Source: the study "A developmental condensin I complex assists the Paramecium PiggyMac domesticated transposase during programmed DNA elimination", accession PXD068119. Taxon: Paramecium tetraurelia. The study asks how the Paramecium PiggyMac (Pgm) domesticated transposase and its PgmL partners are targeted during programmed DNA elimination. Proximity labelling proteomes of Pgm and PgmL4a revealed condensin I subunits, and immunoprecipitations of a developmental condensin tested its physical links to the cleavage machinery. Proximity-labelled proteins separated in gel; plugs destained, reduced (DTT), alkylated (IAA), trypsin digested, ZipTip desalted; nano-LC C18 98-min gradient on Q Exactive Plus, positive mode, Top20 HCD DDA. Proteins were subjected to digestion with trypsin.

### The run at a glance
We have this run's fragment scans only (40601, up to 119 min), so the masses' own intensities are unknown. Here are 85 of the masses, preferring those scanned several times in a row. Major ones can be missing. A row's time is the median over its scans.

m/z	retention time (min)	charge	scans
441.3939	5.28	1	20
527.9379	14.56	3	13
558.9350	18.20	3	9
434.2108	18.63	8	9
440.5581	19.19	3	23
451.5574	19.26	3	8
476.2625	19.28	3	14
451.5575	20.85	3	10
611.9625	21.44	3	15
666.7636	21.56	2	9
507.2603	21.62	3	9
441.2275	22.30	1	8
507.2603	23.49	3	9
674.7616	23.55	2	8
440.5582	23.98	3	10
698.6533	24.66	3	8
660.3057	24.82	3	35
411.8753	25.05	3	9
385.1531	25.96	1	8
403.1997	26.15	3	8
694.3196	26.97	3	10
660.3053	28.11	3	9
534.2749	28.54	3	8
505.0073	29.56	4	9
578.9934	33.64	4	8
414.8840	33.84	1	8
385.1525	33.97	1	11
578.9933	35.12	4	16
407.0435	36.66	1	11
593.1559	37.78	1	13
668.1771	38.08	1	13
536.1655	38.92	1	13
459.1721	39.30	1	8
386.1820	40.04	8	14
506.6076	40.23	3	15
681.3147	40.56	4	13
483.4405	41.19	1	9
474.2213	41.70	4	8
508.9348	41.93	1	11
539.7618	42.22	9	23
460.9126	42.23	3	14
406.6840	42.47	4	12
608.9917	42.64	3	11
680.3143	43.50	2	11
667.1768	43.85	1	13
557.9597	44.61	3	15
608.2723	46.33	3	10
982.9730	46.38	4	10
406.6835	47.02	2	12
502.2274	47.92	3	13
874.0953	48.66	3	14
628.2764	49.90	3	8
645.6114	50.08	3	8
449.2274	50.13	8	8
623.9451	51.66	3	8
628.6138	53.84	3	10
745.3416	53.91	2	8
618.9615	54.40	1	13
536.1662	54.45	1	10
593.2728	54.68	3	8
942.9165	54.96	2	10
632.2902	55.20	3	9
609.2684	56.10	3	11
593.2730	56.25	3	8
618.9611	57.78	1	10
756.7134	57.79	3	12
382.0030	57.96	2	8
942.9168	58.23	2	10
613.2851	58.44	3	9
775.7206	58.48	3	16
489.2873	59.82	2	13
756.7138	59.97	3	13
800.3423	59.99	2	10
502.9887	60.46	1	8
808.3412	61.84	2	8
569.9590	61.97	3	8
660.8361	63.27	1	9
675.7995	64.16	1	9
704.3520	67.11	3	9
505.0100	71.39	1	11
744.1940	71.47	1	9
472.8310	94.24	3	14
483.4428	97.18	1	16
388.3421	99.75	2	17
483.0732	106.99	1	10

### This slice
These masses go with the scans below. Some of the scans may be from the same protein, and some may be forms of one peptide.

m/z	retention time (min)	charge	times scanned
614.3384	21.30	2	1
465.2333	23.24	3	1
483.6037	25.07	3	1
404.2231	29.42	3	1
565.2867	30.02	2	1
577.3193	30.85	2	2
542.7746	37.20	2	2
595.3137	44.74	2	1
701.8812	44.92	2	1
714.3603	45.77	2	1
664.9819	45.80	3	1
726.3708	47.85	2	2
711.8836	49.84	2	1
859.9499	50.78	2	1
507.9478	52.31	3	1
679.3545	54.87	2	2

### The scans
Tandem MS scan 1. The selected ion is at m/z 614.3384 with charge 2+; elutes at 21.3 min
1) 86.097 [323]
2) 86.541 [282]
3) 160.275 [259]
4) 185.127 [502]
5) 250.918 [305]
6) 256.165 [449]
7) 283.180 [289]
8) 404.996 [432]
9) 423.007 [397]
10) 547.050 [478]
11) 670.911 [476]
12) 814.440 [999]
Annotated peaks: 814.440 = y8+, 185.127 = b2+, 256.165 = b3+, 86.097 = immonium L/I
Peptide call: LAAASPQSAVGQK
Estimated confidence: probable, 90%

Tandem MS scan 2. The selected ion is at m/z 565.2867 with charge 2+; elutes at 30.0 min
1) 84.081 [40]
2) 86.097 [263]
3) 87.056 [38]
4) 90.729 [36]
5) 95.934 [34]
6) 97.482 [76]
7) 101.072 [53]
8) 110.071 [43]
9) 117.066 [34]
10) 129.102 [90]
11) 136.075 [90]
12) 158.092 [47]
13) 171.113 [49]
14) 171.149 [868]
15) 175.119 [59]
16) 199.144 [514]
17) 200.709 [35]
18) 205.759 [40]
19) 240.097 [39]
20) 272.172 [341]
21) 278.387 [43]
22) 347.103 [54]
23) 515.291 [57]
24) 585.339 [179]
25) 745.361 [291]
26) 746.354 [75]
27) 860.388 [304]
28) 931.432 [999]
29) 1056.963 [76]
Annotated peaks: 175.119 = y1+, 272.172 = y2+, 585.339 = y5+, 745.361 = y6+, 860.388 = y7+, 931.432 = y8+, 199.144 = b2+, 158.092 = y1-NH3+, 171.149 = a2+, 171.113 = internal VA, 347.103 = internal ADC(+57.02), 86.097 = immonium L/I
Peptide call: VVADC(+57.02)ALEPR
Estimated confidence: confident, 99%

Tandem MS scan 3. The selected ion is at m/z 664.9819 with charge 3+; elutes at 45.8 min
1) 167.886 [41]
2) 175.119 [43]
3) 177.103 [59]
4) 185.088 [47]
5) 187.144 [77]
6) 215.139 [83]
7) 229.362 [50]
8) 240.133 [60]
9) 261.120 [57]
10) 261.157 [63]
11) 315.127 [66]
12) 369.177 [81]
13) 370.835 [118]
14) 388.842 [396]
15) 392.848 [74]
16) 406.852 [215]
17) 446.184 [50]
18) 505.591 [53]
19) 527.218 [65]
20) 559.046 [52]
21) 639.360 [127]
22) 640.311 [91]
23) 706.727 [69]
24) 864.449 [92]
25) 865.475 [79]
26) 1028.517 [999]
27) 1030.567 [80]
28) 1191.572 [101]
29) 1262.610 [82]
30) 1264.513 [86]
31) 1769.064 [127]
Annotated peaks: 261.157 = y2+, 639.360 = y5+, 1028.517 = y8+, 1191.572 = y9+, 1262.610 = y10+, 369.177 = b4-H2O+, 640.311 = internal PYEHI
Peptide call: N(+0.98)GLTTQDAYPYEHIQNK
Estimated confidence: probable, 85%

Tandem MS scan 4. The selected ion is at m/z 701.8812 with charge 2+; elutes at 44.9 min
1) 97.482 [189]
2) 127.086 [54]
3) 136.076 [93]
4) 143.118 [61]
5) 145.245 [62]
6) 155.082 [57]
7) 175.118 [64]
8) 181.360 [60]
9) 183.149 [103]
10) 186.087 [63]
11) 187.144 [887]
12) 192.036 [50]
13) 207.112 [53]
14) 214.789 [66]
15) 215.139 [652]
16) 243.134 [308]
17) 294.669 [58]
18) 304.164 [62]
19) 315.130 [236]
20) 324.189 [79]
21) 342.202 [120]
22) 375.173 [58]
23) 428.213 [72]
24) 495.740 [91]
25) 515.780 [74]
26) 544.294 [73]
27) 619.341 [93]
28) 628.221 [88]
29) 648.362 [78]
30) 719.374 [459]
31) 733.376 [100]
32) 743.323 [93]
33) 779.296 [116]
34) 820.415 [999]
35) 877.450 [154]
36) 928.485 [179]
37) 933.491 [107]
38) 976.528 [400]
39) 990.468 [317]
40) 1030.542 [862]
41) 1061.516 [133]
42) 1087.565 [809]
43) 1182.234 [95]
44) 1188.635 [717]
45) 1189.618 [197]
Annotated peaks: 175.118 = y1+, 619.341 = y5+, 733.376 = y6+, 820.415 = y7+, 933.491 = y8+, 1030.542 = y9+, 515.780 = y9++, 1087.565 = y10+, 544.294 = y10++, 1188.635 = y11+, 215.139 = b2+, 187.144 = a2+, 127.086 = internal GP-CO, 155.082 = internal GP, 243.134 = internal EL
Peptide call: TLTGPISNTELTR
Estimated confidence: confident, 99%

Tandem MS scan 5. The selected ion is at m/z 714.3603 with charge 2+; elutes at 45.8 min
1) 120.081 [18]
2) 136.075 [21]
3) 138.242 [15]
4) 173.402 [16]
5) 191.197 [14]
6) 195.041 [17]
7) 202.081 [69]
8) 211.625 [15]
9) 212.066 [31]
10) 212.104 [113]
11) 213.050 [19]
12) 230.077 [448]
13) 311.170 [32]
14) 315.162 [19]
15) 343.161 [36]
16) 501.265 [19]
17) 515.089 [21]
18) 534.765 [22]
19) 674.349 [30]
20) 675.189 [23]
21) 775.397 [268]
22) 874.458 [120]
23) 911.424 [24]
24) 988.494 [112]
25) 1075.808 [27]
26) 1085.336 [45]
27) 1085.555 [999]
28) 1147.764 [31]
Annotated peaks: 674.349 = y5+, 775.397 = y6+, 874.458 = y7+, 988.494 = y8+, 1085.555 = y9+, 230.077 = b2+, 343.161 = b3+, 534.765 = y9-NH3++, 212.066 = b2-H2O+, 213.050 = b2-NH3+, 202.081 = a2+, 315.162 = a3+, 212.104 = internal PN, 311.170 = internal PNV
Peptide call: DNIPNVTEEQIR
Estimated confidence: confident, 99%

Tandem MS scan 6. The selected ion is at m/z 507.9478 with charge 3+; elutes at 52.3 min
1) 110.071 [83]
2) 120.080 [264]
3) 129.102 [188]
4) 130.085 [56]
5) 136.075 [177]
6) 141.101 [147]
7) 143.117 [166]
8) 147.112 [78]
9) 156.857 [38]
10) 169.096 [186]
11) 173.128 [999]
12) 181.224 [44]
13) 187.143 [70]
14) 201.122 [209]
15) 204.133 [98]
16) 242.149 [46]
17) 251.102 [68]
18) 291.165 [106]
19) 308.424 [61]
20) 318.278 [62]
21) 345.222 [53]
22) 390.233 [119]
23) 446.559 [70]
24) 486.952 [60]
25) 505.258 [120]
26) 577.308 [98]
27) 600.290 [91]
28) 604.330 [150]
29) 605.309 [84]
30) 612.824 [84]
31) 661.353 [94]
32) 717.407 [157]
Annotated peaks: 147.112 = y1+, 204.133 = y2+, 291.165 = y3+, 390.233 = y4+, 505.258 = y5+, 604.330 = y6+, 717.407 = y7+, 577.308 = y11++, 612.824 = y12++, 661.353 = y13++, 201.122 = b2+, 129.102 = y1-H2O+, 130.085 = y1-NH3+, 173.128 = a2+, 141.101 = internal PA-CO, 169.096 = internal PA, 242.149 = internal ALG, 110.071 = immonium H
Peptide call: SLPALGEHLVDVSGK
Estimated confidence: confident, 99%

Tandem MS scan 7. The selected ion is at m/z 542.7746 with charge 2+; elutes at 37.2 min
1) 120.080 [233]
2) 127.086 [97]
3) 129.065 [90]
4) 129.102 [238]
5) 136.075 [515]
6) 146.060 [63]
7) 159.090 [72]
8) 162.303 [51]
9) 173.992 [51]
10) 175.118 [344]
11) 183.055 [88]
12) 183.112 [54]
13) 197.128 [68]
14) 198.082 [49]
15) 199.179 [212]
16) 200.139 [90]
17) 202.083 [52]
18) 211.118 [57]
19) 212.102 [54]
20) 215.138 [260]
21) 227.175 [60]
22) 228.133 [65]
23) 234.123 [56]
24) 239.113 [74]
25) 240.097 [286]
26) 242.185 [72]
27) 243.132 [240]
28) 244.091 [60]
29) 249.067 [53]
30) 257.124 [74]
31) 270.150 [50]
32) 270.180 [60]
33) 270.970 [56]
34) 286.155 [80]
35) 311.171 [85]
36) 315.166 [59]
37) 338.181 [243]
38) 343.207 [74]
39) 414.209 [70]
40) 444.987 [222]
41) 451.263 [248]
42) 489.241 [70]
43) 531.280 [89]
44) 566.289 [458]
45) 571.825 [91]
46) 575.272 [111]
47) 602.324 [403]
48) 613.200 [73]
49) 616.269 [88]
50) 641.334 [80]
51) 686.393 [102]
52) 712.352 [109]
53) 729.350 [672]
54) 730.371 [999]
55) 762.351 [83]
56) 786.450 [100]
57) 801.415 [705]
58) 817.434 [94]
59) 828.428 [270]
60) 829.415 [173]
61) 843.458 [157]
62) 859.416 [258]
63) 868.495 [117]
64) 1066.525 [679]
Annotated peaks: 175.118 = y1+, 338.181 = y2+, 451.263 = y3+, 566.289 = y4+, 729.350 = y5+, 828.428 = y6+, 257.124 = b2+, 239.113 = b2-H2O+, 240.097 = b2-NH3+, 616.269 = b5-H2O+, 136.075 = immonium Y
Peptide call: QQVYDIYR
Estimated confidence: confident, 99%

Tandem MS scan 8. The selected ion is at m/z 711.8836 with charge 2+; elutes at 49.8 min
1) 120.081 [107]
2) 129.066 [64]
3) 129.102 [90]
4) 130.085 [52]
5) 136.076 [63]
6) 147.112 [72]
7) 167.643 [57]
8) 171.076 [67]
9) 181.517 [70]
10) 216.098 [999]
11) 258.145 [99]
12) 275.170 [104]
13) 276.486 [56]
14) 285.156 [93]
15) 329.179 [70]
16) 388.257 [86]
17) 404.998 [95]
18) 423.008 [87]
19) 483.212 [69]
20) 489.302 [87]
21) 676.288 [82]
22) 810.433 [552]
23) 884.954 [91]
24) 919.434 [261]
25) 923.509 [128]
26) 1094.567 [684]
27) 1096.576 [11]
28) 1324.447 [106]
Annotated peaks: 147.112 = y1+, 275.170 = y2+, 388.257 = y3+, 489.302 = y4+, 810.433 = y7+, 923.509 = y8+, 1094.567 = y10+, 216.098 = b2+, 329.179 = b3+, 129.102 = y1-H2O+, 130.085 = y1-NH3+, 258.145 = y2-NH3+, 483.212 = b5-NH3+, 285.156 = internal NIG, 136.076 = immonium Y
Peptide call: TNIGNLSAYTIQK
Estimated confidence: confident, 99%

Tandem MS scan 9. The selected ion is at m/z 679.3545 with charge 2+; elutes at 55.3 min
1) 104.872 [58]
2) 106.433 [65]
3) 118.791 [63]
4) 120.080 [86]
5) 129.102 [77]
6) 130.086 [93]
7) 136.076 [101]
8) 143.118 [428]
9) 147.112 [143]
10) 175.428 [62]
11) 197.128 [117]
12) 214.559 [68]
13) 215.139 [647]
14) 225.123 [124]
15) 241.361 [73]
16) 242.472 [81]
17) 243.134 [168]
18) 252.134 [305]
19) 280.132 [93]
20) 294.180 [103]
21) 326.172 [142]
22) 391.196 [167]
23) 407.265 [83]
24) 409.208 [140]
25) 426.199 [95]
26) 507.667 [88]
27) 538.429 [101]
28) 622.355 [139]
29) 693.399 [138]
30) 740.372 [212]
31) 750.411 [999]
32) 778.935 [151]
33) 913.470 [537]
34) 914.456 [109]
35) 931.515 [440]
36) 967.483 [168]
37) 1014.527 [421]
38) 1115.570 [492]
Annotated peaks: 147.112 = y1+, 294.180 = y2+, 407.265 = y3+, 622.355 = y5+, 693.399 = y6+, 750.411 = y7+, 913.470 = y8+, 1014.527 = y9+, 1115.570 = y10+, 243.134 = b2+, 129.102 = y1-H2O+, 130.086 = y1-NH3+, 225.123 = b2-H2O+, 326.172 = b3-H2O+, 215.139 = a2+, 120.080 = immonium F, 136.076 = immonium Y
Peptide call: ELTTYGASQIFK
Estimated confidence: confident, 99%

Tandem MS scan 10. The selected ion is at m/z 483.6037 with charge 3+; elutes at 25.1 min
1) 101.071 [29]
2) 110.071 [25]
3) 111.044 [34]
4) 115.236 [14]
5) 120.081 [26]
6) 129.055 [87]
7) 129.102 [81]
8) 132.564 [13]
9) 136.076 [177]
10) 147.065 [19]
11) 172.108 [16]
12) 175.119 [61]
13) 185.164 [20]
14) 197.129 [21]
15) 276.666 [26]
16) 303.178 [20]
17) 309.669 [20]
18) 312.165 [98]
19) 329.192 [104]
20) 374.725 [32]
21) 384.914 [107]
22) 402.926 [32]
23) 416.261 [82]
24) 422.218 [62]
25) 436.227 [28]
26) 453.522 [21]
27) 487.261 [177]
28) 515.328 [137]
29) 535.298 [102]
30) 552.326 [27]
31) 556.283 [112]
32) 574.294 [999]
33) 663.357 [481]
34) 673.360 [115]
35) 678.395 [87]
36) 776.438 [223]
Annotated peaks: 175.119 = y1+, 329.192 = y3+, 487.261 = y5+, 574.294 = y6+, 673.360 = y7+, 436.227 = b4+, 535.298 = b5+, 663.357 = b6+, 776.438 = b7+, 312.165 = y3-NH3+, 556.283 = y6-H2O+, 101.071 = immonium Q, 110.071 = immonium H
Peptide call: LQHGVQIVSGTPGR
Estimated confidence: confident, 99%

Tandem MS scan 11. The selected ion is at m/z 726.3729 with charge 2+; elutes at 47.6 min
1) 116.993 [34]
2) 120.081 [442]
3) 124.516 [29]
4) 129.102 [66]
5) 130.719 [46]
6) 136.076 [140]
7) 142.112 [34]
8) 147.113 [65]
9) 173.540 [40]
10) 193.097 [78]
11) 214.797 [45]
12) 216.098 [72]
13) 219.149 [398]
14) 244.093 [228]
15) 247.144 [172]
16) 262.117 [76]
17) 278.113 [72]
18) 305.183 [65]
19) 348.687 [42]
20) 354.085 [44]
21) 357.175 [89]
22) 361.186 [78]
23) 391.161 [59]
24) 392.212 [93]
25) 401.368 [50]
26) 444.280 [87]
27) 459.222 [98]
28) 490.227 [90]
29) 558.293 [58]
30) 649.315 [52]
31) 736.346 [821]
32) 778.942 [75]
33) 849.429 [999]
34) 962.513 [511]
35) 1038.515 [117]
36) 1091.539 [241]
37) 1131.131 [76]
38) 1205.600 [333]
Annotated peaks: 147.113 = y1+, 305.183 = y3+, 392.212 = y4+, 649.315 = y6+, 736.346 = y7+, 849.429 = y8+, 962.513 = y9+, 1205.600 = y11+, 247.144 = b2+, 361.186 = b3+, 490.227 = b4+, 129.102 = y1-H2O+, 219.149 = a2+, 216.098 = internal SQ, 244.093 = internal NE, 262.117 = internal FN, 357.175 = internal NEL, 391.161 = internal FNE, 120.081 = immonium F
Peptide call: VFNELLSQESSAK
Estimated confidence: confident, 99%

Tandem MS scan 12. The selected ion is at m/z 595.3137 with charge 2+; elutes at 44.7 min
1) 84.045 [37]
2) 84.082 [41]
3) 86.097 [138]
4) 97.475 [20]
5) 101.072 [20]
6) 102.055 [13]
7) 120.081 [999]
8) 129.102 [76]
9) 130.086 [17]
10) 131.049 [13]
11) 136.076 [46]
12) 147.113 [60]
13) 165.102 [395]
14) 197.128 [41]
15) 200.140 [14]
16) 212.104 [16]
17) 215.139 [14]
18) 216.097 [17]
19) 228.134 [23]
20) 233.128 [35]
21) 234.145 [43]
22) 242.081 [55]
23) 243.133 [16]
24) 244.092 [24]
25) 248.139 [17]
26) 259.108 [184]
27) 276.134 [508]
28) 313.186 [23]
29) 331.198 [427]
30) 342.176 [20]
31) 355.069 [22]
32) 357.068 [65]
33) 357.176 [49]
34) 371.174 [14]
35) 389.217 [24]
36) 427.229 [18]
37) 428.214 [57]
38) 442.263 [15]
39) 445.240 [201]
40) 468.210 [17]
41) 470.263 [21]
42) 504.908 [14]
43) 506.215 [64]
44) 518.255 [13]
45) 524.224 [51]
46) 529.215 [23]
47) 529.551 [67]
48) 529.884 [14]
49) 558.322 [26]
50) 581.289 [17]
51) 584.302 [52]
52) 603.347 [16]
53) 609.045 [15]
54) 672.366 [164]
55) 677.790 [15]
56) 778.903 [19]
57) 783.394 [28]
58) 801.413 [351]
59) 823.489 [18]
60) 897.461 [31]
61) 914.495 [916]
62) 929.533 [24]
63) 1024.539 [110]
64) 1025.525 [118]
Annotated peaks: 147.113 = y1+, 234.145 = y2+, 331.198 = y3+, 445.240 = y4+, 558.322 = y5+, 672.366 = y6+, 801.413 = y7+, 914.495 = y8+, 276.134 = b2+, 389.217 = b3+, 518.255 = b4+, 129.102 = y1-H2O+, 130.086 = y1-NH3+, 313.186 = y3-H2O+, 427.229 = y4-H2O+, 428.214 = y4-NH3+, 783.394 = y7-H2O+, 897.461 = y8-NH3+, 1024.539 = y9-H2O+, 259.108 = b2-NH3+, 248.139 = a2+, 200.140 = internal NI-CO, 212.104 = internal NP, 215.139 = internal LE-CO, 216.097 = internal EN-CO, 228.134 = internal NI, 243.133 = internal LE, 244.092 = internal EN, 342.176 = internal NIN, 357.176 = internal LEN, 470.263 = internal LENI, 84.045 = immonium E-H2O, 84.082 = immonium K-NH3, 86.097 = immonium L/I, 101.072 = immonium Q, 102.055 = immonium E, 120.081 = immonium F
Peptide call: FQLENINPSK
Estimated confidence: confident, 99%

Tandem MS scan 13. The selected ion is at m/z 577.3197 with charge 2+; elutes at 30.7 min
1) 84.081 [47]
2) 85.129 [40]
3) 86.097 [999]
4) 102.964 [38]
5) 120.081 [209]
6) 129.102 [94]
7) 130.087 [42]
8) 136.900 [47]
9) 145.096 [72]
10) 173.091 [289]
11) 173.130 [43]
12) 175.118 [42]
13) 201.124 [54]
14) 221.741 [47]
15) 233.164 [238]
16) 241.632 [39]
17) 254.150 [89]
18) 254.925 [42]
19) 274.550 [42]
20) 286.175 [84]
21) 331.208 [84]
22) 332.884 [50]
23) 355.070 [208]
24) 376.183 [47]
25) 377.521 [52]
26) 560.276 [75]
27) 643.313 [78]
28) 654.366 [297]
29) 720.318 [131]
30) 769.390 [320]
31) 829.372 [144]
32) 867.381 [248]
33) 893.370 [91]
Annotated peaks: 175.118 = y1+, 654.366 = y6+, 769.390 = y7+, 201.124 = b2+, 254.150 = b3-H2O+, 173.130 = a2+, 86.097 = immonium L/I
Peptide call: ISALDAGHLTR
Estimated confidence: probable, 90%

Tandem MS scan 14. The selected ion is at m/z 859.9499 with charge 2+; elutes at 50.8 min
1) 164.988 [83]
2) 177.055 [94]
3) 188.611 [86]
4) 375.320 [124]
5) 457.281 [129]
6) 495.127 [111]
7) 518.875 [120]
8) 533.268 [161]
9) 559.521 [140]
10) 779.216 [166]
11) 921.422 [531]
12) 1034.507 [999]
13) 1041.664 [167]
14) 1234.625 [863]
Annotated peaks: 533.268 = y5+, 921.422 = y9+, 1034.507 = y10+, 1234.625 = y12+
Peptide call: LSNGITVLTESASSPSR
Estimated confidence: probable, 90%

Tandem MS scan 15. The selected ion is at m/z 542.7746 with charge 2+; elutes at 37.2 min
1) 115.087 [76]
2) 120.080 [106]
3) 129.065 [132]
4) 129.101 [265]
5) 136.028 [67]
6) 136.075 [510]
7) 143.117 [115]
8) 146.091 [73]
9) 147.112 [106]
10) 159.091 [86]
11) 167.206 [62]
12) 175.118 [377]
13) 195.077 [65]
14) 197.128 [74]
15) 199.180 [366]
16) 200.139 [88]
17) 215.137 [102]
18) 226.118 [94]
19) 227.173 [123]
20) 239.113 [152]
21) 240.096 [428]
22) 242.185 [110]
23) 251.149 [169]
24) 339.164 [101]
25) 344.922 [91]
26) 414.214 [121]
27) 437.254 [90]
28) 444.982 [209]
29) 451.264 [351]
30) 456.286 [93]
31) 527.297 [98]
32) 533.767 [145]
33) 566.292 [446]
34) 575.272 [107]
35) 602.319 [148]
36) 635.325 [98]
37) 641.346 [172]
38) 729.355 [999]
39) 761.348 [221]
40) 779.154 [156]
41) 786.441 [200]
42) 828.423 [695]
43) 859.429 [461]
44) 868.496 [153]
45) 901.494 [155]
Same precursor as scan 7 and at about the same time. Recurring here: that scan's y1+, y3+, y4+, y5+ and y6+.
Annotated peaks: 175.118 = y1+, 451.264 = y3+, 566.292 = y4+, 729.355 = y5+, 828.423 = y6+, 239.113 = b2-H2O+, 240.096 = b2-NH3+, 339.164 = b3-NH3+, 533.767 = precursor-H2O++, 136.075 = immonium Y
Peptide call: QQVYDIYR
Estimated confidence: confident, 99%

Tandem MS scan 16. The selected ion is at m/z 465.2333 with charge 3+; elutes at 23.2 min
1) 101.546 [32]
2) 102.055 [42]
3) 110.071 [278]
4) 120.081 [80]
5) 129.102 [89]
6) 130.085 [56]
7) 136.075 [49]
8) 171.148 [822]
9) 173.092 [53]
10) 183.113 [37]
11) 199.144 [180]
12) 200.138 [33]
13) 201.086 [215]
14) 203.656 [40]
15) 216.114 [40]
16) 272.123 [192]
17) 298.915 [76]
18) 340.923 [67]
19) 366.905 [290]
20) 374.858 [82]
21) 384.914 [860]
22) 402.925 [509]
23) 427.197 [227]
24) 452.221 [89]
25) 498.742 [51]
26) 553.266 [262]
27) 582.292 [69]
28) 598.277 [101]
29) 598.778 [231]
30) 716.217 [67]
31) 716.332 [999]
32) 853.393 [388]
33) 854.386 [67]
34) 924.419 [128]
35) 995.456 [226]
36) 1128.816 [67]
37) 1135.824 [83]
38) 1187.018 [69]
Annotated peaks: 452.221 = y3+, 553.266 = y4+, 716.332 = y5+, 853.393 = y6+, 427.197 = y6++, 924.419 = y7+, 995.456 = y8+, 598.277 = y10++, 199.144 = b2+, 171.148 = a2+, 173.092 = internal AE-CO, 201.086 = internal AE, 272.123 = internal AEA, 102.055 = immonium E, 110.071 = immonium H, 136.075 = immonium Y
Peptide call: VVAEAAHYTNYR
Estimated confidence: confident, 99%

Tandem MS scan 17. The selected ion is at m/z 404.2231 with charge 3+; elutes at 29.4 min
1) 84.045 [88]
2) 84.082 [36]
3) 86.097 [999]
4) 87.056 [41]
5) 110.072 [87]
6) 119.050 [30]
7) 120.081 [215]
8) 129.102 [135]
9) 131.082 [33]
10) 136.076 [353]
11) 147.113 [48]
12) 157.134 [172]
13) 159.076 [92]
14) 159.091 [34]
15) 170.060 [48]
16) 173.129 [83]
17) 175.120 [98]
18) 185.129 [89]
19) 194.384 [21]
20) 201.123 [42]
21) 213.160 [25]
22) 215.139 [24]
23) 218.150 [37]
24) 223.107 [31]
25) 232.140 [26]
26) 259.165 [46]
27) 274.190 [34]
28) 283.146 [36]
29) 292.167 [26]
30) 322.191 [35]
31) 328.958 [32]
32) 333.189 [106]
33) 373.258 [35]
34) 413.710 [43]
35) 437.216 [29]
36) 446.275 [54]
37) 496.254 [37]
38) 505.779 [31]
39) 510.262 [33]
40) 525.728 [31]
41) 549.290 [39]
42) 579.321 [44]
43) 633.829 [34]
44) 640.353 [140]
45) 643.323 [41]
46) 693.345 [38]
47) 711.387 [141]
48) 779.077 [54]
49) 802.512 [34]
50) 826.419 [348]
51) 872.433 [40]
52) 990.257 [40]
Annotated peaks: no ion series assigned
Peptide call: unidentified

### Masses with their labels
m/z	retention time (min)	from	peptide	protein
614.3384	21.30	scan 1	LAAASPQSAVGQK	Peptidase M16 C-terminal domain-containing protein (A0DCF4)
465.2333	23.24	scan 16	VVAEAAHYTNYR	Uncharacterized protein (A0D6N7)
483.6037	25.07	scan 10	LQHGVQIVSGTPGR	RNA helicase (A0BKU6)
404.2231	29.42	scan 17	not assigned	-
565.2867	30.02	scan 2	VVADC(+57.02)ALEPR	Peptidase M16 C-terminal domain-containing protein (A0DCF4)
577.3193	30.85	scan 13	ISALDAGHLTR	Uncharacterized protein (A0D6N7)
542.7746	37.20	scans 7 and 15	QQVYDIYR	RNA helicase (A0BKU6)
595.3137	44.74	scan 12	FQLENINPSK	Peptidase M16 C-terminal domain-containing protein (A0DCF4)
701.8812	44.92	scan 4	TLTGPISNTELTR	Peptidase M16 C-terminal domain-containing protein (A0DCF4)
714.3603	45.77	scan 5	DNIPNVTEEQIR	Uncharacterized protein (A0D6N7)
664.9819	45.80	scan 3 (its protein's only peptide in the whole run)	N(+0.98)GLTTQDAYPYEHIQNK	cathepsin L (A0CNM8) (rests on one peptide)
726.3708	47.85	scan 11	VFNELLSQESSAK	Uncharacterized protein (A0D6N7)
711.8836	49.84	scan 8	TNIGNLSAYTIQK	Peptidase M16 C-terminal domain-containing protein (A0DCF4)
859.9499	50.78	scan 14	LSNGITVLTESASSPSR	a variant or close relative of Peptidase M16 C-terminal domain-containing protein (A0DCF4)
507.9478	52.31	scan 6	SLPALGEHLVDVSGK	Uncharacterized protein (A0C090)
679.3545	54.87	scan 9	ELTTYGASQIFK	Uncharacterized protein (A0C090)

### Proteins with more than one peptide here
- Scans 1, 2, 4, 8, 12 and 14: 6 peptides of Peptidase M16 C-terminal domain-containing protein (GSPATT00015599001, A0DCF4) or of its close relatives.
- Scans 5, 11, 13 and 16: 4 peptides of Uncharacterized protein (GSPATT00001745001, A0D6N7). These scans cover residues 204-215, 228-239, 422-434 and 459-469 of its 516 residues.
- Scans 6 and 9: 2 peptides of Uncharacterized protein (GSPATT00006060001, A0C090). These scans cover residues 434-448 and 617-628 of its 654 residues.
- Scans 7, 10 and 15: 2 peptides of RNA helicase (GSPATT00029794001, A0BKU6). These scans cover residues 137-150 and 183-190 of its 395 residues.